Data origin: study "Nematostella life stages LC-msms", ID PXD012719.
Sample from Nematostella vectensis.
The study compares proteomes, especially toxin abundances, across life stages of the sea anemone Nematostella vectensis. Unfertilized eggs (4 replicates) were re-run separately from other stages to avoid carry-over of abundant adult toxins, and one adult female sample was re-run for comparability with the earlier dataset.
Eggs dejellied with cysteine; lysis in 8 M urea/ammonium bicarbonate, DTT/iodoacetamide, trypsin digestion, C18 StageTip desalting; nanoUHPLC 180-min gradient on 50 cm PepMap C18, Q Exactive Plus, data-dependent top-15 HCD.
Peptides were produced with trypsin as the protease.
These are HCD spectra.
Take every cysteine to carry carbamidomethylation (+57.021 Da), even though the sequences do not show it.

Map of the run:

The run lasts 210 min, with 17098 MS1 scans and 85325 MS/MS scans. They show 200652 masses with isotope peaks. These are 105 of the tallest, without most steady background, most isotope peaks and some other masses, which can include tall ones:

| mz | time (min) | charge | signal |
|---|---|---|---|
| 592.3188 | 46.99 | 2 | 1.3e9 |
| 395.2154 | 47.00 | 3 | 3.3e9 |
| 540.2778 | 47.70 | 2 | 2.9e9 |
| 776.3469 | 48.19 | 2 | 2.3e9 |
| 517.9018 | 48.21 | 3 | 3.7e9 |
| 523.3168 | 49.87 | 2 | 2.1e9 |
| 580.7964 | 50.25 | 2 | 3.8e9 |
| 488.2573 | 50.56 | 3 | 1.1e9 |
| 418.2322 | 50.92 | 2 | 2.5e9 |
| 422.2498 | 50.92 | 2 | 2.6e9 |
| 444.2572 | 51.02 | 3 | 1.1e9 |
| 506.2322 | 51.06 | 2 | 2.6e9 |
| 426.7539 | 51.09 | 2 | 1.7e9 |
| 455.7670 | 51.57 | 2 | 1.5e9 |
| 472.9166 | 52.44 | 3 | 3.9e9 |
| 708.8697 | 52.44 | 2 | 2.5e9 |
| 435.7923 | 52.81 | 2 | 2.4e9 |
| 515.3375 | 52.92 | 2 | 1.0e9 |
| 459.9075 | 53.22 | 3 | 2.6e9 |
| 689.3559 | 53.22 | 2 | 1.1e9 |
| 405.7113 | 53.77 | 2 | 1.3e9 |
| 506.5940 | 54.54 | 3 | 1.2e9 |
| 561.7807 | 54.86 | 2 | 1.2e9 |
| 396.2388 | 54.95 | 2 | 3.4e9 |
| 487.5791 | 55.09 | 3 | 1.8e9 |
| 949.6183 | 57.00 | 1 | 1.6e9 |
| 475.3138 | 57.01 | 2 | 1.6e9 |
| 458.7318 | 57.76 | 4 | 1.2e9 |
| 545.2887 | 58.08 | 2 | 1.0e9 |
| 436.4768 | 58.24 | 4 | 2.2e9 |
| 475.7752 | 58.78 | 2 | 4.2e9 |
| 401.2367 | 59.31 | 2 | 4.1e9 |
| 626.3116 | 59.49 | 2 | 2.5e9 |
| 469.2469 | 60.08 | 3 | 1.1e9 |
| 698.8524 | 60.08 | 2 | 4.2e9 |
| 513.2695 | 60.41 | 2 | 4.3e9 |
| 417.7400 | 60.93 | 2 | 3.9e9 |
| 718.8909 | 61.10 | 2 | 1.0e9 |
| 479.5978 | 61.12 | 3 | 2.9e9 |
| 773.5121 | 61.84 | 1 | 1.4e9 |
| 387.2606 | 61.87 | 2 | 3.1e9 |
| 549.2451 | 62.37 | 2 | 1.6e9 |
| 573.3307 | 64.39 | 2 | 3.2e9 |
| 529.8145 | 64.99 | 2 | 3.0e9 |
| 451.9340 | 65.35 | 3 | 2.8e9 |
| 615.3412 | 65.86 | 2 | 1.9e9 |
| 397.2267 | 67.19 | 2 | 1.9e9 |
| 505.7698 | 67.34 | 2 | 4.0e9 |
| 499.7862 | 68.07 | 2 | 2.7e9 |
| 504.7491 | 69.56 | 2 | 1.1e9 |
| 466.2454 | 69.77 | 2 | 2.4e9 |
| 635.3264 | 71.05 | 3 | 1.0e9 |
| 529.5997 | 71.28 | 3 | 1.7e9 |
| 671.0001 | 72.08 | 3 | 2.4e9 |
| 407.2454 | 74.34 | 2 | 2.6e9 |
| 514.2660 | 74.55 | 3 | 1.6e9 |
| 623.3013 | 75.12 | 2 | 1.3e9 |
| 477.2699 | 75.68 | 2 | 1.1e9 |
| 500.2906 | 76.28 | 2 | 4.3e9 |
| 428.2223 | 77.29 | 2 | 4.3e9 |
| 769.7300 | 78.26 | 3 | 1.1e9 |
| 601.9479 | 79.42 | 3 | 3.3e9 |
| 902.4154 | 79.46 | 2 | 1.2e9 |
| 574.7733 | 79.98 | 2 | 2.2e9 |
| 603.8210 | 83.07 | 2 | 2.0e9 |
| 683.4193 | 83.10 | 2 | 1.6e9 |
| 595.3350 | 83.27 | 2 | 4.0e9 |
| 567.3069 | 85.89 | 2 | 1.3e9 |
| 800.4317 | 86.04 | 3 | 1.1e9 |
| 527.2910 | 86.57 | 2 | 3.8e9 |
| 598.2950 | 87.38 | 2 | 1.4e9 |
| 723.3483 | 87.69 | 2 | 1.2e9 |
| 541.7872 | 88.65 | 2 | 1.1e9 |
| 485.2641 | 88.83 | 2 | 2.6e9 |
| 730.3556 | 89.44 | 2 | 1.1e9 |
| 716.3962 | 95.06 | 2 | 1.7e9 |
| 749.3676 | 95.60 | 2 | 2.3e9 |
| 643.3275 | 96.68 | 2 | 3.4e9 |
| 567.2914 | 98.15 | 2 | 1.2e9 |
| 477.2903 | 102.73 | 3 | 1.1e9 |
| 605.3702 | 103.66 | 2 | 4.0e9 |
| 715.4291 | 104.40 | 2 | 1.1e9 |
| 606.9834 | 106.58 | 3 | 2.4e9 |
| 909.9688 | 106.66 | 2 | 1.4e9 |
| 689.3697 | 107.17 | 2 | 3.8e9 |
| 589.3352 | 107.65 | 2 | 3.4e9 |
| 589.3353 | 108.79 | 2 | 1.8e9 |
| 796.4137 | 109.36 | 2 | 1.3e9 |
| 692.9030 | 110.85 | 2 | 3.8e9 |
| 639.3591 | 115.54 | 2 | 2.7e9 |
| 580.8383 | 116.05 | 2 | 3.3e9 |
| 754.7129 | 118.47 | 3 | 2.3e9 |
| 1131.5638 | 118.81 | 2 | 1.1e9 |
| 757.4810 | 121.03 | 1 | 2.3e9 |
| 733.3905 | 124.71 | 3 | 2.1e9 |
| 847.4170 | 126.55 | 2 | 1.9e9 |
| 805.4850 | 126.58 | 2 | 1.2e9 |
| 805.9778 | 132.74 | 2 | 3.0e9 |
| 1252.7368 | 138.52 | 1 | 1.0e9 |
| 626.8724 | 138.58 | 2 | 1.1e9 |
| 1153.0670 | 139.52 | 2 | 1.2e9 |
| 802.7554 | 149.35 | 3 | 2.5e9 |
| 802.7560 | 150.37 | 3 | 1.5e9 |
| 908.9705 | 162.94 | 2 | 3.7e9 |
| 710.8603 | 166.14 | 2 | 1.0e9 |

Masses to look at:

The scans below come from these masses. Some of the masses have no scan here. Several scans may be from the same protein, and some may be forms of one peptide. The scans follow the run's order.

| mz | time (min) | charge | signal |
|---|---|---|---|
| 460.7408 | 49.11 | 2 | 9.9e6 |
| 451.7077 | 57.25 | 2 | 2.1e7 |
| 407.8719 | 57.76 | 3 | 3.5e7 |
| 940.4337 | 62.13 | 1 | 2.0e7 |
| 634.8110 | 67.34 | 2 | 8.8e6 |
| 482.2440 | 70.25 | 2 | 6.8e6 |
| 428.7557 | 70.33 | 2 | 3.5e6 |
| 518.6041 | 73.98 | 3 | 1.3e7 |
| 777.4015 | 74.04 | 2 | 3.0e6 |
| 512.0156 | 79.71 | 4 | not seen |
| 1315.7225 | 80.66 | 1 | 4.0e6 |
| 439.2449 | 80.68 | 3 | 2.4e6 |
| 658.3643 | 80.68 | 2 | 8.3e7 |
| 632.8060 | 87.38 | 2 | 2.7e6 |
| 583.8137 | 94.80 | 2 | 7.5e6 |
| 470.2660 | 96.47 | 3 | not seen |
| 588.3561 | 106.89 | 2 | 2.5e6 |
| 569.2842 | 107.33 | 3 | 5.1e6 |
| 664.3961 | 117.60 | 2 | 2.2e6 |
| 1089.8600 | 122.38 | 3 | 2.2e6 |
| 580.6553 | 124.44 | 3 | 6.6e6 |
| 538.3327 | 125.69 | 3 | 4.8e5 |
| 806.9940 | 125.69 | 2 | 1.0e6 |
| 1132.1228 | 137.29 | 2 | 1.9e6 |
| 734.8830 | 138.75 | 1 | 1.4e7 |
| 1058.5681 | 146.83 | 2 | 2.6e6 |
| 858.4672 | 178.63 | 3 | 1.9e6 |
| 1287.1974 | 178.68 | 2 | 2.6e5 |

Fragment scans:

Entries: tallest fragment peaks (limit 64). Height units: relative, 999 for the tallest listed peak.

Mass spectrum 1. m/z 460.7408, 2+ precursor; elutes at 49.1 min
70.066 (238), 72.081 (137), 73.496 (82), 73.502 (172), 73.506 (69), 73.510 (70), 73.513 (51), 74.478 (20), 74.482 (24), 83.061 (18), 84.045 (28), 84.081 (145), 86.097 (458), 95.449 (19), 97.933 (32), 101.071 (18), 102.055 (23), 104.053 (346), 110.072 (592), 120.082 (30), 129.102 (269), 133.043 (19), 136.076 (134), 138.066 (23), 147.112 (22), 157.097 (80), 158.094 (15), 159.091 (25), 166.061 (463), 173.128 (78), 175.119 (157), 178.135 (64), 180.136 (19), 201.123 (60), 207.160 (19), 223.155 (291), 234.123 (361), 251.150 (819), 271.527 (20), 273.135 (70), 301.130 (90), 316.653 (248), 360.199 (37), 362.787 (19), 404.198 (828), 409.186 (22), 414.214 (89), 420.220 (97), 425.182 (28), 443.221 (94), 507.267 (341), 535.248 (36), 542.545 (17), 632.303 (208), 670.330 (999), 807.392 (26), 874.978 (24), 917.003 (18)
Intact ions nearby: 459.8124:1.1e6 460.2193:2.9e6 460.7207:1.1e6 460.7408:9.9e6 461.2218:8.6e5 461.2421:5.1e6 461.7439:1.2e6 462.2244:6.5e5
Peak annotations:
y1+: 175.119
y3+: 360.199
y4+: 507.267
y5+: 670.330
y6+: 807.392
y6++: 404.198
b2+: 251.150
b3+: 414.214
y1-NH3+: 158.094
a2+: 223.155
int. HY-CO: 273.135
int. HY: 301.130
int. YFN: 425.182
L/I immonium: 86.097
H immonium: 110.072
F immonium: 120.082
Y immonium: 136.076
Sequence: LHYFNAR (almost certain)
Source protein: Glutathione transferase (NEMVEDRAFT_v1g113255, A7SCI4)

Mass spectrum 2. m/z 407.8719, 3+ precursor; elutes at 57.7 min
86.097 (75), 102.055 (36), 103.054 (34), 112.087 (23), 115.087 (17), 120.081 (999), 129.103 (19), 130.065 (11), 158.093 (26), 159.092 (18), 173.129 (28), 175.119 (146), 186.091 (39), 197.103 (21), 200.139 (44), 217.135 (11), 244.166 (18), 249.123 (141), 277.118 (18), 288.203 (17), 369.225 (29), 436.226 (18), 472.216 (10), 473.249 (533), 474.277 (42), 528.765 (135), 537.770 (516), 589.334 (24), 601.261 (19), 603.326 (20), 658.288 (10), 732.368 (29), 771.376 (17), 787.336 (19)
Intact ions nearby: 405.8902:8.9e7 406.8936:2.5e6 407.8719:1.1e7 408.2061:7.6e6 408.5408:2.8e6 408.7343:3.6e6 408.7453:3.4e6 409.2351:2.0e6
Peak annotations:
y1+: 175.119
y2+: 288.203
y3+: 474.277
y4+: 603.326
y5+: 732.368
y7++: 473.249
y8++: 537.770
b2+: 277.118
y1-NH3+: 158.093
y6-NH3++: 436.226
y8-H2O++: 528.765
a2+: 249.123
int. EGRE: 472.216
L/I immonium: 86.097
E immonium: 102.055
R-NH3 immonium: 112.087
F immonium: 120.081
W immonium: 159.092
Sequence: FEGREEWLR (almost certain)
Source protein: Glutathione transferase (NEMVEDRAFT_v1g113255, A7SCI4)

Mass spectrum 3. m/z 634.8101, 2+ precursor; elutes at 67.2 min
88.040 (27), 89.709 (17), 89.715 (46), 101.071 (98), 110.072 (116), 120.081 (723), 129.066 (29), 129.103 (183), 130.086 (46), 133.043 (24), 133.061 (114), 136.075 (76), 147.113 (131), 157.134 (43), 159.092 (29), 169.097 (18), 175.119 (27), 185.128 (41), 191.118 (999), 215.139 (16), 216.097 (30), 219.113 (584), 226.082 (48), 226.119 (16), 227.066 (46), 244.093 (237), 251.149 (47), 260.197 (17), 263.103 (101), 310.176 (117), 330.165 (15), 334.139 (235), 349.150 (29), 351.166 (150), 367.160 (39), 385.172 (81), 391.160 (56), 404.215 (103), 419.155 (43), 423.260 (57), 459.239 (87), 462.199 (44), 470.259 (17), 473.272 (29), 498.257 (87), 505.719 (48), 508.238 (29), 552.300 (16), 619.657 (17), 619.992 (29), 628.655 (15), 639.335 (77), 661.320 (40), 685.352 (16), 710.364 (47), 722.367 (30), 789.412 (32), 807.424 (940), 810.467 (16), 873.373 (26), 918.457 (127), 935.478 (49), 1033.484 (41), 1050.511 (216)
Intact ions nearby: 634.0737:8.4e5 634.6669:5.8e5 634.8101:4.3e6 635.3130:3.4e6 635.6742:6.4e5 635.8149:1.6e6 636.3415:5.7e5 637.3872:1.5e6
Peak annotations:
y1+: 147.113
y2+: 310.176
y3+: 423.260
y4+: 552.300
y5+: 639.335
y6+: 710.364
y7+: 807.424
y7++: 404.215
y8+: 935.478
y9+: 1050.511
b2+: 219.113
b3+: 334.139
b4+: 462.199
y1-H2O+: 129.103
y1-NH3+: 130.086
y7-H2O+: 789.412
y8-NH3+: 918.457
y8-H2O++: 459.239
y9-NH3+: 1033.484
a2+: 191.118
int. PA: 169.097
int. DQ-CO: 216.097
int. QP: 226.119
int. DQ: 244.093
int. FD: 263.103
int. SEI: 330.165
int. PASE: 385.172
int. FDQ: 391.160
int. PASEI: 498.257
int. PASEIY: 661.320
D immonium: 88.040
Q immonium: 101.071
F immonium: 120.081
Y immonium: 136.075
Sequence: AFDQPASEIYK (almost certain)
Source protein: Acetylserotonin O-methyltransferase (NEMVEDRAFT_v1g191334, A7SMH0)

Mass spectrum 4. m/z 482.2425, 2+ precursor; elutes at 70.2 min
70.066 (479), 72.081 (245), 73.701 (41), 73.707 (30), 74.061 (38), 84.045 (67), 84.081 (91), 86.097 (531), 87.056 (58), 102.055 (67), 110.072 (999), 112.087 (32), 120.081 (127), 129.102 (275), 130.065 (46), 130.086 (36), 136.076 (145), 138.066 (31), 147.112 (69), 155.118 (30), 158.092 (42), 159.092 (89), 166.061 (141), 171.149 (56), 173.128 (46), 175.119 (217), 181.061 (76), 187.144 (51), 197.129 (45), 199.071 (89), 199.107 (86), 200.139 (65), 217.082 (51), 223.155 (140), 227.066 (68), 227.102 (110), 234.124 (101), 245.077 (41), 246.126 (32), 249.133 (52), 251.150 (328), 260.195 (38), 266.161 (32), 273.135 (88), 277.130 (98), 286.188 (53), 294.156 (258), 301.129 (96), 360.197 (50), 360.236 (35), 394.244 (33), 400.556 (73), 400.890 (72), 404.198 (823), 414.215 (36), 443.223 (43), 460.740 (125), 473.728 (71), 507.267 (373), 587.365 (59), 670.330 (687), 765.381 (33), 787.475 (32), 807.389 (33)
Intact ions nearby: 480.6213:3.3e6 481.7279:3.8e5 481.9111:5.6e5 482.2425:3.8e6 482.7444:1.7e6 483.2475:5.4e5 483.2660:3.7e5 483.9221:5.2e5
Against scan 1, this peptide measures about 43.00 Da heavier. Shared peaks include that scan's y1+, y3+, y4+, y5+, y6+ and y6++. Moved by the same mass: scan 1's b2+ to 294.156.
Peak annotations:
y1+: 175.119
y3+: 360.197
y4+: 507.267
y5+: 670.330
y6+: 807.389
y6++: 404.198
b2+: 294.156
y1-NH3+: 158.092
a1+: 129.102
a2+: 266.161
precursor-NH3++: 473.728
int. HY-CO: 273.135
int. HY: 301.129
L/I immonium: 86.097
N immonium: 87.056
H immonium: 110.072
R-NH3 immonium: 112.087
F immonium: 120.081
Y immonium: 136.076
Sequence: (+43.01)-LHYFNAR (more likely than not)
Source protein: Glutathione transferase (NEMVEDRAFT_v1g113255, A7SCI4), if the peptide is right

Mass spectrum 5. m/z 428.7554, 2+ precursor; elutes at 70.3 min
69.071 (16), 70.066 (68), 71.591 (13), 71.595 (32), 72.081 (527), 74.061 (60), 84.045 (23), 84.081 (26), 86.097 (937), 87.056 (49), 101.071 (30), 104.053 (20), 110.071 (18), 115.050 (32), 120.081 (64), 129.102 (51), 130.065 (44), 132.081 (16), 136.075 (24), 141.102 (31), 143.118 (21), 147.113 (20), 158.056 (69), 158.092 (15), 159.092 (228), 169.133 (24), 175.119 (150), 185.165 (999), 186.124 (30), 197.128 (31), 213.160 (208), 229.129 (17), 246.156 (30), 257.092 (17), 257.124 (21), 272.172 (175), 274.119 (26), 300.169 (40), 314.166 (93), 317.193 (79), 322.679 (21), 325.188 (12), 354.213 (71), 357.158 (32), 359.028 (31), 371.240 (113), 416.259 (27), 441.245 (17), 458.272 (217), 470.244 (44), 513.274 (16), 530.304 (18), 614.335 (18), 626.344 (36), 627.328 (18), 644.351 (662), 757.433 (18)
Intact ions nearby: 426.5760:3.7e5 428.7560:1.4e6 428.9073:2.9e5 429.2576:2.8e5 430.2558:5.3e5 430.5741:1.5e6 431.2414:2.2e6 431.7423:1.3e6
Peak annotations:
y1+: 175.119
y3+: 371.240
y4+: 458.272
y5+: 644.351
y5++: 322.679
y6+: 757.433
b2+: 213.160
y1-NH3+: 158.092
y3-NH3+: 354.213
y4-NH3+: 441.245
y5-H2O+: 626.344
y5-NH3+: 627.328
y5-NH3++: 314.166
a2+: 185.165
int. PV-CO: 169.133
int. PV: 197.128
int. WS: 274.119
int. IW: 300.169
P immonium: 70.066
V immonium: 72.081
L/I immonium: 86.097
W immonium: 159.092
Sequence: VIWSPVR (almost certain)
Source protein: Glutathione peroxidase (NEMVEDRAFT_v1g81388, A7RH42)

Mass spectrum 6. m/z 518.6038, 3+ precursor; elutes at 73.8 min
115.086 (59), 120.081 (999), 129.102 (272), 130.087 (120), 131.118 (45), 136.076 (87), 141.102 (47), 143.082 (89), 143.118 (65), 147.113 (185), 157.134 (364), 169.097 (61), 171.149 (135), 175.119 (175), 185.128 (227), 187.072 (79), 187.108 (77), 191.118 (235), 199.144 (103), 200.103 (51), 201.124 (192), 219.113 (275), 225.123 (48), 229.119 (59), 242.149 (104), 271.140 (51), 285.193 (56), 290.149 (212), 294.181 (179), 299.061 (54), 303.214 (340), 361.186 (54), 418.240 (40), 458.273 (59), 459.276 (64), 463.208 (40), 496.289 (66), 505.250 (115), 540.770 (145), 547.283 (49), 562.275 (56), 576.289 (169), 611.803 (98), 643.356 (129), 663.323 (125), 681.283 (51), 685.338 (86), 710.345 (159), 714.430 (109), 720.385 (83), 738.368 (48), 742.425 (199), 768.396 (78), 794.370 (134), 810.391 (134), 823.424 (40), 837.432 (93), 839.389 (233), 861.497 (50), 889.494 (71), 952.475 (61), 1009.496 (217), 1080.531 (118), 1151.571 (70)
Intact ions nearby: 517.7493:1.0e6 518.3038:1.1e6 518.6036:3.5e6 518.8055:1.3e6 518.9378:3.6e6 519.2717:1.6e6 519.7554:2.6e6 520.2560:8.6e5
Peak annotations:
y1+: 175.119
y2+: 303.214
y3+: 418.240
y4+: 547.283
y5+: 710.345
y6+: 839.389
y7+: 952.475
y8+: 1009.496
y8++: 505.250
y9+: 1080.531
y9++: 540.770
y10+: 1151.571
y10++: 576.289
y11++: 611.803
y12++: 685.338
b2+: 185.128
a2+: 157.134
int. AA-CO: 115.086
int. AA: 143.082
int. AF-CO: 191.118
int. AAG: 200.103
int. AF: 219.113
int. AGI: 242.149
int. AAAG: 271.140
int. AFA: 290.149
int. AFAA: 361.186
F immonium: 120.081
Y immonium: 136.076
Sequence: LAFAAAGIEYEDKR (almost certain)
Source protein: Glutathione transferase (NEMVEDRAFT_v1g113255, A7SCI4)

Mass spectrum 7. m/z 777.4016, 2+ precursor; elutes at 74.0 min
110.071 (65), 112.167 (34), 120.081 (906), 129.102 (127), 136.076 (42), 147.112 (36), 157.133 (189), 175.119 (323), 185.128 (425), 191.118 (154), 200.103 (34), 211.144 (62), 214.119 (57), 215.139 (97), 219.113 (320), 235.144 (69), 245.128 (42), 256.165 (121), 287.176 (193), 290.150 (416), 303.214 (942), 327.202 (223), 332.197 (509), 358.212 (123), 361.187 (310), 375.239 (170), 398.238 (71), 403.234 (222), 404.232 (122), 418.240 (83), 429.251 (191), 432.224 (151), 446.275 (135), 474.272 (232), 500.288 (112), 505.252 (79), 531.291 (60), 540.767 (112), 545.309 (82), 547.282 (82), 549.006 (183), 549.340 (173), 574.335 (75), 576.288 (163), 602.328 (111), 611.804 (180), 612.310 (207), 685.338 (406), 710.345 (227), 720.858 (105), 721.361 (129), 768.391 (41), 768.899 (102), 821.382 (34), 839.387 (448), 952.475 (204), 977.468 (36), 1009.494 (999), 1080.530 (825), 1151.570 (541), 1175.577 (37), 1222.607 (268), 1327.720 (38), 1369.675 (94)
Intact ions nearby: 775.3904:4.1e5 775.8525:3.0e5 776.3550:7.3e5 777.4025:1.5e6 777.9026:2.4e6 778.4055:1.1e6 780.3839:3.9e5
Same neutral mass as scan 6, at another charge and at about the same time. The peaks in common include that scan's y8+, y8++, y9+, y9++, y10+, y10++, y11++ and y12++.
Peak annotations:
y1+: 175.119
y2+: 303.214
y3+: 418.240
y4+: 547.282
y5+: 710.345
y6+: 839.387
y7+: 952.475
y8+: 1009.494
y8++: 505.252
y9+: 1080.530
y9++: 540.767
y10+: 1151.570
y10++: 576.288
y11+: 1222.607
y11++: 611.804
y12+: 1369.675
y12++: 685.338
y13++: 720.858
b2+: 185.128
b3+: 332.197
b4+: 403.234
b5+: 474.272
b6+: 545.309
b7+: 602.328
y6-H2O+: 821.382
a2+: 157.133
a4+: 375.239
a5+: 446.275
a7+: 574.335
precursor-H2O++: 768.391
int. AF-CO: 191.118
int. AAG: 200.103
int. AAA: 214.119
int. AF: 219.113
int. AFA: 290.150
int. AFAA: 361.187
F immonium: 120.081
Y immonium: 136.076
y11++ M+1: 612.310
y13++ M+1: 721.361
Sequence: LAFAAAGIEYEDKR (almost certain)
Source protein: Glutathione transferase (NEMVEDRAFT_v1g113255, A7SCI4)

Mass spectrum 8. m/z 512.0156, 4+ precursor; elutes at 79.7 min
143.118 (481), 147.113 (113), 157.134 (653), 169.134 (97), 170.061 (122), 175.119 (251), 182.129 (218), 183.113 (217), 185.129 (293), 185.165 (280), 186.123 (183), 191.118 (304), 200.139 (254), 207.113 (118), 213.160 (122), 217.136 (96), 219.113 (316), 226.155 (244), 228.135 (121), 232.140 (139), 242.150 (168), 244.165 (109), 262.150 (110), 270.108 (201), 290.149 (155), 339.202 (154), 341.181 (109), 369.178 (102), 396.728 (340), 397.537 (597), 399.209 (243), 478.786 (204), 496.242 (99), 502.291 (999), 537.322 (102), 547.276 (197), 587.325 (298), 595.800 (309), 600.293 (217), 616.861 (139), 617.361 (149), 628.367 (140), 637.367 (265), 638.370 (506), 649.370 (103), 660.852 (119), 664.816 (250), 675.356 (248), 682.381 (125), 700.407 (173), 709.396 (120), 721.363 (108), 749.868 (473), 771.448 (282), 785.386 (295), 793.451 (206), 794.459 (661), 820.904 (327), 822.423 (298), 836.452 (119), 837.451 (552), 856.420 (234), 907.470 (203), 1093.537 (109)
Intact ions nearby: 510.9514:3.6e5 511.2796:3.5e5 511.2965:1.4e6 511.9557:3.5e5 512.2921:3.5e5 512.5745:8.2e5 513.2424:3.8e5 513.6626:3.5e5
Peak annotations:
y1+: 175.119
y2+: 232.140
y6++: 396.728
y7+: 907.470
y9++: 600.293
y10++: 664.816
y11++: 721.363
y12++: 749.868
y13++: 785.386
y14++: 820.904
y15++: 856.420
b2+: 185.129
a2+: 157.134
int. AGI: 242.150
int. AFA: 290.149
Sequence: LAFAAAGIEYEDKRFEGR at M+2 (almost certain)
Source protein: Glutathione transferase (NEMVEDRAFT_v1g113255, A7SCI4)

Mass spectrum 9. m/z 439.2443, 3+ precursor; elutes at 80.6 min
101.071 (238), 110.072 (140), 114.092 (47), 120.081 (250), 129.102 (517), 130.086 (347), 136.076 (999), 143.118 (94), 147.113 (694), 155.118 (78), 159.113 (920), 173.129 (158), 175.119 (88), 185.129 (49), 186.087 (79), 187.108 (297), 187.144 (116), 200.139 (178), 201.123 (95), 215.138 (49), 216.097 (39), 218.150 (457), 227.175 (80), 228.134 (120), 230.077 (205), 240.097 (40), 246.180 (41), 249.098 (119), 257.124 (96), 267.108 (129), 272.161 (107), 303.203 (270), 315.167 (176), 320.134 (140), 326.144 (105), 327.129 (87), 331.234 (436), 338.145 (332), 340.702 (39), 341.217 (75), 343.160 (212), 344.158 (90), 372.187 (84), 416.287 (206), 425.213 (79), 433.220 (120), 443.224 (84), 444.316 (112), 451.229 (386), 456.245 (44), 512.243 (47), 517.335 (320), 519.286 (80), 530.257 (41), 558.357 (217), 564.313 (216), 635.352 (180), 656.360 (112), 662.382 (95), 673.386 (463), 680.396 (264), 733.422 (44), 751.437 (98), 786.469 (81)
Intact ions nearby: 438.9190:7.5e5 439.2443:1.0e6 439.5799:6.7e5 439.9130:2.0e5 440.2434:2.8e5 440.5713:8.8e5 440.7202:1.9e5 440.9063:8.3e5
Peak annotations:
y1+: 147.113
y2+: 218.150
y3+: 331.234
y4+: 444.316
y5+: 558.357
y6+: 673.386
y7+: 786.469
b2+: 187.108
b3+: 315.167
b4+: 372.187
b5+: 443.224
b6+: 530.257
y1-H2O+: 129.102
y1-NH3+: 130.086
y2-H2O+: 200.139
y2-NH3+: 201.123
y6-NH3+: 656.360
b5-H2O+: 425.213
b6-H2O+: 512.243
a2+: 159.113
int. GAS: 216.097
int. QGA: 257.124
int. ASL: 272.161
int. NIL: 341.217
int. LDN: 343.160
int. QGAS: 344.158
int. LDNI: 456.245
Q immonium: 101.071
Sequence: SVQGASLDNILAK (almost certain)
Source protein: Large ribosomal subunit protein eL24 (NEMVEDRAFT_v1g247521, A7SUQ5)

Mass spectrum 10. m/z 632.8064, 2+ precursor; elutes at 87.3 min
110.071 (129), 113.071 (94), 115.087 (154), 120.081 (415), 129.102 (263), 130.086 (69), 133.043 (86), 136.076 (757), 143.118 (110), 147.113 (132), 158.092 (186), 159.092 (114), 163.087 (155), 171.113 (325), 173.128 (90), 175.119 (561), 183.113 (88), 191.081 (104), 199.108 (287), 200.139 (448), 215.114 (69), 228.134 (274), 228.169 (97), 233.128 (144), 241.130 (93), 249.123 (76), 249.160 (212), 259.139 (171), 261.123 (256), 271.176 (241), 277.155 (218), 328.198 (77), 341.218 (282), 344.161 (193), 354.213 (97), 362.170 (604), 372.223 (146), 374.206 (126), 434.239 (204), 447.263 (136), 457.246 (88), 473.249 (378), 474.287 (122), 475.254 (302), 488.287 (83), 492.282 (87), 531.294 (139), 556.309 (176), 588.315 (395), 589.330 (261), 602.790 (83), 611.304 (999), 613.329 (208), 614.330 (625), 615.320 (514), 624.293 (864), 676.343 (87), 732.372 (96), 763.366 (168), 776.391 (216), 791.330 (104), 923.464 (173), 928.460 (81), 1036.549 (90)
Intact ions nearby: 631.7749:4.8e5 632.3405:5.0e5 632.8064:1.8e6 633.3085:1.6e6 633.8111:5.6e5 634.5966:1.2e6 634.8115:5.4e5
Relative to scan 2, this peptide measures about 43.00 Da heavier. The peaks in common include that scan's y1+, y3+, y5+ and y7++.
Peak annotations:
y1+: 175.119
y3+: 474.287
y5+: 732.372
y7++: 473.249
b1+: 191.081
b6+: 791.330
y1-NH3+: 158.092
y2-NH3+: 271.176
y7-NH3+: 928.460
a1+: 163.087
precursor-NH3++: 624.293
F immonium: 120.081
W immonium: 159.092
Sequence: (+43.01)-FEGREEWLR (highly likely)
Source protein: Glutathione transferase (NEMVEDRAFT_v1g113255, A7SCI4)

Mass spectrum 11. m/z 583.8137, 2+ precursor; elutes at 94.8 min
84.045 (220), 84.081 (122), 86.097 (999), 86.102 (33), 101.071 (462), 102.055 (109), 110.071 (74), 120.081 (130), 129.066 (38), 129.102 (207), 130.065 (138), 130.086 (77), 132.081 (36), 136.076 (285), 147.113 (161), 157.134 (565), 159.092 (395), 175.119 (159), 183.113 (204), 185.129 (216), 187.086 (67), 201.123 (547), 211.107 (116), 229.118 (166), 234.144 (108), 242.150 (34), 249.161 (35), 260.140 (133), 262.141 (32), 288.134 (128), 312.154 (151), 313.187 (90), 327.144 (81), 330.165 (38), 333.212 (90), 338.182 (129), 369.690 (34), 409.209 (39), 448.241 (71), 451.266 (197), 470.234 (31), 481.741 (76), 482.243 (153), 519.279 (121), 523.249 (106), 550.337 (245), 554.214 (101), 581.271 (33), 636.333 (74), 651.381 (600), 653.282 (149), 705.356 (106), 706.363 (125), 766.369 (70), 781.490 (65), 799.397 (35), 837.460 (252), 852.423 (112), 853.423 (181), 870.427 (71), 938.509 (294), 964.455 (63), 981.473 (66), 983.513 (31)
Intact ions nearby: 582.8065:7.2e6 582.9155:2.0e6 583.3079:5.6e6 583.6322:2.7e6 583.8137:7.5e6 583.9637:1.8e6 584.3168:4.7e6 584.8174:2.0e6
Peak annotations:
y1+: 175.119
y2+: 338.182
y3+: 451.266
y4+: 550.337
y5+: 651.381
y6+: 837.460
y7+: 938.509
b2+: 229.118
b3+: 330.165
b2-H2O+: 211.107
b3-H2O+: 312.154
a1+: 102.055
a2+: 201.123
int. TW-CO: 260.140
int. TW: 288.134
E-H2O immonium: 84.045
L/I immonium: 86.097
Y immonium: 136.076
W immonium: 159.092
Sequence: EVTWTVLYR (almost certain)
Source protein: Large ribosomal subunit protein eL24 (NEMVEDRAFT_v1g247521, A7SUQ5)

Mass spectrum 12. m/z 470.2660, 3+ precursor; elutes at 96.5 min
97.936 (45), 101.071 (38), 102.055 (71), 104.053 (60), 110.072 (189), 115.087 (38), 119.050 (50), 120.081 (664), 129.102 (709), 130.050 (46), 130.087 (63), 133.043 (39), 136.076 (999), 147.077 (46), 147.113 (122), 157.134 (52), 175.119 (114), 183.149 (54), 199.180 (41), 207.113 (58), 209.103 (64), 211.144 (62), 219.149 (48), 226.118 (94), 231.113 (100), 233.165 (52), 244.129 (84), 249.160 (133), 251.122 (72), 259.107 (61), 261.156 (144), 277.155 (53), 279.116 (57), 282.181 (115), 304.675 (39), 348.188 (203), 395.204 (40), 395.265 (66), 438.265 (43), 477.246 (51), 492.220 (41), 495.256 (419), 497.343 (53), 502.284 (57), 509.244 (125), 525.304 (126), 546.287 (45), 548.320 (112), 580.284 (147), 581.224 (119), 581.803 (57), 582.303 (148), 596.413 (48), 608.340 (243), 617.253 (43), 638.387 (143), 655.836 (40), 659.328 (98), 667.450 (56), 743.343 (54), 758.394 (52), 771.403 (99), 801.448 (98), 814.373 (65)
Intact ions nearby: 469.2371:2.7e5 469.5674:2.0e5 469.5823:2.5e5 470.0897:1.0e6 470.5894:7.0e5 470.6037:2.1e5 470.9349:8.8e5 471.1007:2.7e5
Peak annotations:
y1+: 147.113
y2+: 261.156
y3+: 348.188
y4+: 495.256
y5+: 608.340
y5++: 304.675
y6+: 771.403
b2+: 244.129
b5+: 525.304
b6+: 638.387
b7+: 801.448
y1-H2O+: 129.102
y1-NH3+: 130.087
y4-H2O+: 477.246
b2-H2O+: 226.118
int. PL-CO: 183.149
int. PL: 211.144
int. LY-CO: 249.160
int. LY: 277.155
int. PLA: 282.181
int. PLAL: 395.265
F immonium: 120.081
Y immonium: 136.076
Sequence: DKPLALYIFSNK (almost certain)
Source protein: Aldehyde dehydrogenase domain-containing protein (NEMVEDRAFT_v1g170078, A7SFM8)
Likely also present: GKVIVVAYANYGR (3+, m/z 470.60): y1+ 175.119, y3+ 395.204, b5+ 497.343, y4+ 509.244, y5+ 580.284, b6+ 596.413, b7+ 667.450, y6+ 743.343

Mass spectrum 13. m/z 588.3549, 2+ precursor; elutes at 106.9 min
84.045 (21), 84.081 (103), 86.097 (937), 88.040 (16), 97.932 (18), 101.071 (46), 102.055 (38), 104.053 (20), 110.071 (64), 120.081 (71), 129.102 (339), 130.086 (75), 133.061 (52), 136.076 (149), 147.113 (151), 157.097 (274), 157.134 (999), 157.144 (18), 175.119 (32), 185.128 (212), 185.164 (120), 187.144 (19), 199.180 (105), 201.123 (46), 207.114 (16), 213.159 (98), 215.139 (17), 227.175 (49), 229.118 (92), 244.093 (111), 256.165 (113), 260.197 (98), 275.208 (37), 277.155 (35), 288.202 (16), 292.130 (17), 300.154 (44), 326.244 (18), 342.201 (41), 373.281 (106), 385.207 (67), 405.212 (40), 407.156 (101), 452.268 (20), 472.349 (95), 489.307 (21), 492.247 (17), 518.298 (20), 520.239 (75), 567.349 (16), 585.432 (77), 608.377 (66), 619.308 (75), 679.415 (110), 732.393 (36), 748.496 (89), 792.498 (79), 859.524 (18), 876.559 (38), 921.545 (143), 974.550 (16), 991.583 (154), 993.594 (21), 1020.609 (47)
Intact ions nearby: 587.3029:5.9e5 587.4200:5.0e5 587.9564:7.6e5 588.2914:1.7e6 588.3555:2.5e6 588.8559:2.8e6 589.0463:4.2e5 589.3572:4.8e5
Peak annotations:
y1+: 147.113
y2+: 260.197
y3+: 373.281
y4+: 472.349
y5+: 585.432
y6+: 748.496
y7+: 876.559
y8+: 991.583
b2+: 185.128
b3+: 300.154
y1-H2O+: 129.102
y1-NH3+: 130.086
y7-NH3+: 859.524
y8-NH3+: 974.550
a2+: 157.134
int. IV-CO: 185.164
int. LL-CO: 199.180
int. ID-CO: 201.123
int. IV: 213.159
int. LL: 227.175
int. ID: 229.118
int. DQ: 244.093
int. YI: 277.155
int. QY: 292.130
int. IVL: 326.244
int. QYI: 405.212
int. DQY: 407.156
int. YIVL: 489.307
int. IDQY: 520.239
Q-NH3 immonium: 84.045
K-NH3 immonium: 84.081
L/I immonium: 86.097
D immonium: 88.040
Q immonium: 101.071
Y immonium: 136.076
Sequence: AIDQYIVLLK (almost certain)
Source protein: All-trans-retinol 13,14-reductase (NEMVEDRAFT_v1g183264, A7RY06)

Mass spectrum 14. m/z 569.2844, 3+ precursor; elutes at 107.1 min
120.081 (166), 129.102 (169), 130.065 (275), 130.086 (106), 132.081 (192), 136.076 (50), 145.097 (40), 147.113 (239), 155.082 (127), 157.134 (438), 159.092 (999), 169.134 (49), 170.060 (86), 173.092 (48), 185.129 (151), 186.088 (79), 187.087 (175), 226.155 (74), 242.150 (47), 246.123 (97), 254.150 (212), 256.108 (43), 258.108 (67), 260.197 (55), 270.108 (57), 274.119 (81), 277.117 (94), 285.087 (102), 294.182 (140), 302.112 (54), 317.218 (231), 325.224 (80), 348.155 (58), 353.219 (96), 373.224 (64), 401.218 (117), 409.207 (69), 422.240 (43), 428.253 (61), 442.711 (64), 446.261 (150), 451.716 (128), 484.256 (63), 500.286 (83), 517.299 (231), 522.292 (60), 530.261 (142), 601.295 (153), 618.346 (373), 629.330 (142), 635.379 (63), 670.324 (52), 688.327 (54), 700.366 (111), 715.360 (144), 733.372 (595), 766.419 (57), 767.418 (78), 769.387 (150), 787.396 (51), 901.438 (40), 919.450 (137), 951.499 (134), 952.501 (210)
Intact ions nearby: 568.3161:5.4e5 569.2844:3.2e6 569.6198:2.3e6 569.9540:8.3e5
Peak annotations: no assignments
Sequence: no reliable match
A peptide near this m/z would explain some peaks: ALGQMLLDFK (2+, m/z 568.32): y1+ 147.113, b2+ 185.129, b3+ 242.150, y2+ 294.182, y3+ 409.207, y4+ 522.292, y5+ 635.379, y6+ 766.419, y8+ 951.499

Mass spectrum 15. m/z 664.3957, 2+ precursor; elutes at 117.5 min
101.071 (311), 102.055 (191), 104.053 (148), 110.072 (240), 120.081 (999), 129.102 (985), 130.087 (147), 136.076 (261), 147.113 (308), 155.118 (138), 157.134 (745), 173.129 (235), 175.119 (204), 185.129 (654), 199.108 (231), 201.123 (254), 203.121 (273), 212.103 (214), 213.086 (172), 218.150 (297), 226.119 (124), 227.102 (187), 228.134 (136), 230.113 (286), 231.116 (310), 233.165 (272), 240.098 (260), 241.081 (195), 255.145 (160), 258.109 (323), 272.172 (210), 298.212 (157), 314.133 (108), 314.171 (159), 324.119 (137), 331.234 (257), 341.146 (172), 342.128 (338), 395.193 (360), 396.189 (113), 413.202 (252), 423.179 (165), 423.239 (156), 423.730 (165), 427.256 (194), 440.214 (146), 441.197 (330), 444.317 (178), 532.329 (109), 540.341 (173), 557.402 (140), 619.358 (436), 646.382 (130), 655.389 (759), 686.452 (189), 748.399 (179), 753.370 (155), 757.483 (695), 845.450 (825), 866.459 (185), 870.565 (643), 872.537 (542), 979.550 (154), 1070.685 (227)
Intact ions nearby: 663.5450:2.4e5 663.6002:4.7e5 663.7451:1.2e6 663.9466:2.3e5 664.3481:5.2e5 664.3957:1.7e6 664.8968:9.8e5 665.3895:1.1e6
Peak annotations:
y1+: 147.113
y2+: 218.150
y3+: 331.234
y4+: 444.317
y5+: 557.402
y6+: 686.452
y7+: 757.483
y8+: 870.565
y10+: 1070.685
b2+: 258.109
y1-H2O+: 129.102
y1-NH3+: 130.087
y2-NH3+: 201.123
b2-H2O+: 240.098
b2-NH3+: 241.081
b3-H2O+: 341.146
b3-NH3+: 342.128
b4-H2O+: 440.214
b4-NH3+: 441.197
b8-H2O+: 866.459
b9-H2O+: 979.550
a1+: 101.071
a2+: 230.113
precursor-H2O++: 655.389
int. LLA: 298.212
int. IAE: 314.171
int. IAEI: 427.256
E immonium: 102.055
Sequence: QETVIAEILLAK (almost certain)
Source protein: Aldehyde dehydrogenase domain-containing protein (NEMVEDRAFT_v1g170078, A7SFM8)

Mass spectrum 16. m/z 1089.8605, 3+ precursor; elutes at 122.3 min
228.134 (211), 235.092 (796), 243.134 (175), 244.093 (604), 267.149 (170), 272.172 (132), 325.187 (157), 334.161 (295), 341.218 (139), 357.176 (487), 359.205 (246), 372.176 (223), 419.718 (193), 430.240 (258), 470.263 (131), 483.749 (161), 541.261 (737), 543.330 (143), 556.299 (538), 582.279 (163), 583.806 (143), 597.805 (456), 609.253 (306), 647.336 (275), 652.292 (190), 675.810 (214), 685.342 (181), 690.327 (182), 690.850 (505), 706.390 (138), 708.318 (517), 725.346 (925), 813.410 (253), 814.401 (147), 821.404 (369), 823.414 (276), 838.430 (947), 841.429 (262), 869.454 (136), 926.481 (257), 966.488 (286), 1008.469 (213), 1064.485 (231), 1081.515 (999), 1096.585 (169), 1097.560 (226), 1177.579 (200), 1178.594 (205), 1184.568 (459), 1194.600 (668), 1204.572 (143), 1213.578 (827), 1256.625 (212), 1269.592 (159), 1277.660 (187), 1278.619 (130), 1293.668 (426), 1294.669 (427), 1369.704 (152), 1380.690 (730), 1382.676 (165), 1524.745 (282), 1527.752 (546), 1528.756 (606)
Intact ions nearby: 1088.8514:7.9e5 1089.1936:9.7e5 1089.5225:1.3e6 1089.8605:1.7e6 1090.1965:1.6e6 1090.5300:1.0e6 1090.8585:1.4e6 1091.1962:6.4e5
Peak annotations:
y2+: 272.172
y3+: 359.205
y4+: 430.240
y5+: 543.330
y6+: 706.390
y7+: 869.454
y10+: 1184.568
y12+: 1380.690
y12++: 690.850
y14+: 1524.745
b11+: 1382.676
a2+: 267.149
int. PNL: 325.187
int. NLE: 357.176
Sequence: FFPNLEDKVEYFDVGSPVSNNYYIASPR (highly likely)
Source protein: All-trans-retinol 13,14-reductase (NEMVEDRAFT_v1g183264, A7RY06)

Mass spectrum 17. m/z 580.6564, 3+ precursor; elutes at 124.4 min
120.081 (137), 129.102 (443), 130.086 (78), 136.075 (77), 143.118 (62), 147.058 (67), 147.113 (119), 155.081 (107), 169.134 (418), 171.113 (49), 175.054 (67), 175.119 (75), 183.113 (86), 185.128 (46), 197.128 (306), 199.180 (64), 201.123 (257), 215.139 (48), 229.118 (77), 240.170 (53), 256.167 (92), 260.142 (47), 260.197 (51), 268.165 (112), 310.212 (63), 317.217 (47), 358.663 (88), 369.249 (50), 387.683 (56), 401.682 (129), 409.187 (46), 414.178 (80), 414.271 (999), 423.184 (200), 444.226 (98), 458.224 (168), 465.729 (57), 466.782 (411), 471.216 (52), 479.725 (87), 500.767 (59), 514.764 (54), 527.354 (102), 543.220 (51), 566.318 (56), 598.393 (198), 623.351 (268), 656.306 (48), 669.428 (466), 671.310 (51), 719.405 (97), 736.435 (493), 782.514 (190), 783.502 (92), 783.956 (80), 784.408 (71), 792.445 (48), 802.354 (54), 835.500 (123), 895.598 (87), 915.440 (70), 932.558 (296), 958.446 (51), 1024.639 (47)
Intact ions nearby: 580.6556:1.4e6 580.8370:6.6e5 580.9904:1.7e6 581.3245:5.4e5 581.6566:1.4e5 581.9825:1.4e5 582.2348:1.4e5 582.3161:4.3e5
Peak annotations:
y1+: 147.113
y2+: 260.197
y3+: 317.217
y4+: 414.271
y5+: 527.354
y6+: 598.393
y7+: 669.428
y8+: 782.514
y9+: 895.598
y10+: 1024.639
y13++: 719.405
b1+: 175.054
b5++: 358.663
b6++: 423.184
b7+: 958.446
b7++: 479.725
y1-H2O+: 129.102
y1-NH3+: 130.086
b3-H2O+: 414.178
b7-NH3++: 471.216
a1+: 147.058
int. IAA: 256.167
int. IPG: 268.165
int. LIAA: 369.249
int. EFHE: 543.220
F immonium: 120.081
Sequence: (+43.01)-MKEFHELIAAIPGIK (more likely than not)
Source protein: Glutathione transferase (NEMVEDRAFT_v1g113255, A7SCI4), if the peptide is right

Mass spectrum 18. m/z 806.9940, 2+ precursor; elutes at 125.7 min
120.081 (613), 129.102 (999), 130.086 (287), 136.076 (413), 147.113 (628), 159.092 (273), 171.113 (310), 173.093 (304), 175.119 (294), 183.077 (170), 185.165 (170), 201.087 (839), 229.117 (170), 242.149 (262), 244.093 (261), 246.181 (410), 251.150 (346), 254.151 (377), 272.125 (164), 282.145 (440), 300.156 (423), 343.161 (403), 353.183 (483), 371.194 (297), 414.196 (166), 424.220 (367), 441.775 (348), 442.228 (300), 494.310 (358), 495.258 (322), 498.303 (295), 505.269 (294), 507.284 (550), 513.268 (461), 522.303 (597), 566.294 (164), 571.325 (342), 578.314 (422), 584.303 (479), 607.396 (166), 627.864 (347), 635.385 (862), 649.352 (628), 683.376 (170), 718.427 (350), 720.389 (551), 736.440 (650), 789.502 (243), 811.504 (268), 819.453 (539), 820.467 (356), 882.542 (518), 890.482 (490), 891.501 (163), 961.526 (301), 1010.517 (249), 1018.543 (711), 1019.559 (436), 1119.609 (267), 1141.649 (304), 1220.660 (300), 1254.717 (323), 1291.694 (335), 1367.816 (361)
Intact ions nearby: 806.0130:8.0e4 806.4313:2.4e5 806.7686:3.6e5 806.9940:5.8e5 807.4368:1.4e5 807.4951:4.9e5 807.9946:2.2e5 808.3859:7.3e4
Peak annotations:
y1+: 147.113
y2+: 246.181
b4+: 498.303
b7+: 811.504
b8+: 882.542
b8++: 441.775
b10+: 1141.649
b10++: 571.325
b11+: 1254.717
b11++: 627.864
b12+: 1367.816
y1-H2O+: 129.102
y1-NH3+: 130.086
Sequence: RLLDTLVAMQLLVK (almost certain)
Source protein: Acetylserotonin O-methyltransferase (NEMVEDRAFT_v1g191334, A7SMH0)

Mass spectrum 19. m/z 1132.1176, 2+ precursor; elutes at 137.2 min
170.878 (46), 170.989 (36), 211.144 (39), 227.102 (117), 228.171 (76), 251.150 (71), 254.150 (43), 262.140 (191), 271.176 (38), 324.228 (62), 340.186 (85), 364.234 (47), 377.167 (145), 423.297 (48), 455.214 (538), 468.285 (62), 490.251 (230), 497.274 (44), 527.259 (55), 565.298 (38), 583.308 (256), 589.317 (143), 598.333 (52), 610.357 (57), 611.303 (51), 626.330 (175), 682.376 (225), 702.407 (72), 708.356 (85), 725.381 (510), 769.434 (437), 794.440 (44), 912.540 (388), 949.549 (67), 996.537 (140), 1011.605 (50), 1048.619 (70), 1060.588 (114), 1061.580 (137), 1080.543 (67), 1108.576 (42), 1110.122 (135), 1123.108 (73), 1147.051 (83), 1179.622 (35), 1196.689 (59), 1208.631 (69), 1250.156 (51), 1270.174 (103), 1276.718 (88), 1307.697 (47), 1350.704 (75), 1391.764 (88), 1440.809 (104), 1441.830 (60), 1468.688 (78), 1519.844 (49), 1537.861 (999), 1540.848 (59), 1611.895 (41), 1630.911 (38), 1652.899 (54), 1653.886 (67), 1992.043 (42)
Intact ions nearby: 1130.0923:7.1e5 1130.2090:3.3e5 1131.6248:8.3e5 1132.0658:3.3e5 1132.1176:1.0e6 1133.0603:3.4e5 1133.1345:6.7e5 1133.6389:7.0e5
Peak annotations: no assignments
Sequence: none found

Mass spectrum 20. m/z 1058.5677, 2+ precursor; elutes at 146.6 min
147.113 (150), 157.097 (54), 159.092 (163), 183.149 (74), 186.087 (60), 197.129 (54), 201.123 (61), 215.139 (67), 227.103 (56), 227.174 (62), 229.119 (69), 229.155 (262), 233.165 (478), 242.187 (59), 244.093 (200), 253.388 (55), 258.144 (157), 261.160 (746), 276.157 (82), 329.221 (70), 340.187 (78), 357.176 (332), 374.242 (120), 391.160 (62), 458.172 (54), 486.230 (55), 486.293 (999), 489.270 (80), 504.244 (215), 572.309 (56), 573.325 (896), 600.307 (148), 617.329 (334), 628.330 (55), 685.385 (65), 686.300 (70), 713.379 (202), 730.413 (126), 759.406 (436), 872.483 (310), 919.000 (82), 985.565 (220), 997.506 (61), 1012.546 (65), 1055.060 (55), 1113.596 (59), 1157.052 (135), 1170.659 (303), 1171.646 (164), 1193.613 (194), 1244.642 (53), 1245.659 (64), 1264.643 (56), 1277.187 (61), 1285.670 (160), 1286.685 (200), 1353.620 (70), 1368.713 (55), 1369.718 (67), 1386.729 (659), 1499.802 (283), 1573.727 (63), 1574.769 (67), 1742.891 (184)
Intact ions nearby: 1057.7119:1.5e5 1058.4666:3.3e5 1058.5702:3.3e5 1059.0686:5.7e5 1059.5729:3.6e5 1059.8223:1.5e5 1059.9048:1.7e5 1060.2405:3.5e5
Peak annotations:
y1+: 147.113
y2+: 276.157
y4+: 486.293
y5+: 573.325
y6+: 759.406
y7+: 872.483
y8+: 985.565
y10+: 1170.659
y11+: 1285.670
y12+: 1386.729
y13+: 1499.802
y15+: 1742.891
b2+: 261.160
b3+: 374.242
b4+: 489.270
b5+: 617.329
b6+: 730.413
b11+: 1244.642
y2-H2O+: 258.144
y12-H2O+: 1368.713
y12-NH3+: 1369.718
b5-NH3+: 600.307
b6-NH3+: 713.379
a2+: 233.165
int. GQ: 186.087
int. IT-H2O: 197.129
int. ID-CO: 201.123
int. IT: 215.139
int. LI: 227.174
int. ID: 229.119
int. DQ: 244.093
int. PLE: 340.187
int. IDQ: 357.176
W immonium: 159.092
Sequence: FLIDQITDGQLLWSPLEK (almost certain)
Source protein: All-trans-retinol 13,14-reductase (NEMVEDRAFT_v1g183264, A7RY06)

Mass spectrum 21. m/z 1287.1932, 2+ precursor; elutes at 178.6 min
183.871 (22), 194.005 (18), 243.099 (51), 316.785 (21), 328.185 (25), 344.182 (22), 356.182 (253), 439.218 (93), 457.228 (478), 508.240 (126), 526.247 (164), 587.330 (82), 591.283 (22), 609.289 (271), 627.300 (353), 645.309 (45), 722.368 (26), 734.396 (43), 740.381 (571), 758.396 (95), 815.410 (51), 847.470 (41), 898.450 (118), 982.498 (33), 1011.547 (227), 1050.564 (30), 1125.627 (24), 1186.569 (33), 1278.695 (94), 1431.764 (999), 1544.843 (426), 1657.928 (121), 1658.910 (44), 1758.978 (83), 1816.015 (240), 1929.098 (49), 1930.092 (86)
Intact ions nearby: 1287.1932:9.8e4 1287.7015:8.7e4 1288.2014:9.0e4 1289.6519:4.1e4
Peak annotations:
y5+: 587.330
y6+: 734.396
y7+: 847.470
y13+: 1431.764
y14+: 1544.843
y15+: 1657.928
y16+: 1758.978
y17+: 1816.015
y18+: 1929.098
b2+: 243.099
b3+: 356.182
b4+: 457.228
b6+: 645.309
b7+: 758.396
b8+: 815.410
y20-NH3++: 1050.564
b4-H2O+: 439.218
b5-H2O+: 526.247
b6-H2O+: 627.300
b7-H2O+: 740.381
b9-H2O+: 898.450
b10-H2O+: 1011.547
a3+: 328.185
precursor-NH3++: 1278.695
int. ELT: 344.182
y18+ M+1: 1930.092
Sequence: (+42.01)-AELTSTLGTIIPTALSDIFHGFVK (almost certain)
Source protein: Acetylserotonin O-methyltransferase (NEMVEDRAFT_v1g191334, A7SMH0)

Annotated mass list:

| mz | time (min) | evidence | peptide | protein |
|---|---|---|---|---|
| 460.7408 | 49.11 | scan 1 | LHYFNAR | Glutathione transferase (A7SCI4) |
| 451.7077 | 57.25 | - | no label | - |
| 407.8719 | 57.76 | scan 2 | FEGREEWLR | Glutathione transferase (A7SCI4) |
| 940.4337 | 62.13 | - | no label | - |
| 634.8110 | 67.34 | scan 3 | AFDQPASEIYK | Acetylserotonin O-methyltransferase (A7SMH0) |
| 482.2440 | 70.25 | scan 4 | (+43.01)-LHYFNAR (uncertain) | Glutathione transferase (A7SCI4), if the peptide is right |
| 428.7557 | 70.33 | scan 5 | VIWSPVR | Glutathione peroxidase (A7RH42) |
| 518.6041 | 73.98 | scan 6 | LAFAAAGIEYEDKR | Glutathione transferase (A7SCI4) |
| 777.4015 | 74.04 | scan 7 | LAFAAAGIEYEDKR | Glutathione transferase (A7SCI4) |
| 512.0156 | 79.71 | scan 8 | LAFAAAGIEYEDKRFEGR at M+2 | Glutathione transferase (A7SCI4) |
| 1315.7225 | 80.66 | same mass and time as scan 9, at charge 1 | SVQGASLDNILAK | Large ribosomal subunit protein eL24 (A7SUQ5) |
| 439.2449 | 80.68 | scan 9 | SVQGASLDNILAK | Large ribosomal subunit protein eL24 (A7SUQ5) |
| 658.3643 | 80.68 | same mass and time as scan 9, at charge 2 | SVQGASLDNILAK | Large ribosomal subunit protein eL24 (A7SUQ5) |
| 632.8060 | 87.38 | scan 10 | (+43.01)-FEGREEWLR | Glutathione transferase (A7SCI4) |
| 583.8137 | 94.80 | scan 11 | EVTWTVLYR | Large ribosomal subunit protein eL24 (A7SUQ5) |
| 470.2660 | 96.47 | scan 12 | DKPLALYIFSNK | Aldehyde dehydrogenase domain-containing protein (A7SFM8) |
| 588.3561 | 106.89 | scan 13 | AIDQYIVLLK | All-trans-retinol 13,14-reductase (A7RY06) |
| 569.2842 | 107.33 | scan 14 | no label | - |
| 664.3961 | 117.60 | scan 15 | QETVIAEILLAK | Aldehyde dehydrogenase domain-containing protein (A7SFM8) |
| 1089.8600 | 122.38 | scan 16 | FFPNLEDKVEYFDVGSPVSNNYYIASPR | All-trans-retinol 13,14-reductase (A7RY06) |
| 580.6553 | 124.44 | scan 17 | (+43.01)-MKEFHELIAAIPGIK (uncertain) | Glutathione transferase (A7SCI4), if the peptide is right |
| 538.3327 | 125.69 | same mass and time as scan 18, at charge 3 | RLLDTLVAMQLLVK | Acetylserotonin O-methyltransferase (A7SMH0) |
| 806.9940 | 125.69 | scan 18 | RLLDTLVAMQLLVK | Acetylserotonin O-methyltransferase (A7SMH0) |
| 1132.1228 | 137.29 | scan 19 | no label | - |
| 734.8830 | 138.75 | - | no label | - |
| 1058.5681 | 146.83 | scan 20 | FLIDQITDGQLLWSPLEK | All-trans-retinol 13,14-reductase (A7RY06) |
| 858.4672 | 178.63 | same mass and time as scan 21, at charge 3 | (+42.01)-AELTSTLGTIIPTALSDIFHGFVK | Acetylserotonin O-methyltransferase (A7SMH0) |
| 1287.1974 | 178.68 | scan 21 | (+42.01)-AELTSTLGTIIPTALSDIFHGFVK | Acetylserotonin O-methyltransferase (A7SMH0) |

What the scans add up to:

- Scans 1, 2, 6, 7, 8 and 10: 4 peptides of Glutathione transferase (NEMVEDRAFT_v1g113255, A7SCI4). These scans cover residues 6-12 and 20-42 of its 205 residues. Scans 4 and 17 may belong here too.
- Scans 3, 18 and 21: 3 peptides of Acetylserotonin O-methyltransferase (NEMVEDRAFT_v1g191334, A7SMH0). These scans cover residues 2-25, 65-78 and 137-147 of its 358 residues.
- Scans 9 and 11: 2 peptides of Large ribosomal subunit protein eL24 (NEMVEDRAFT_v1g247521, A7SUQ5). These scans cover residues 48-56 and 81-93 of its 154 residues.
- Scans 12 and 15: 2 peptides of Aldehyde dehydrogenase domain-containing protein (NEMVEDRAFT_v1g170078, A7SFM8). These scans cover residues 61-72 and 363-374 of its 490 residues.
- Scans 13, 16 and 20: 3 peptides of All-trans-retinol 13,14-reductase (NEMVEDRAFT_v1g183264, A7RY06). These scans cover residues 152-169, 208-217 and 524-551 of its 626 residues.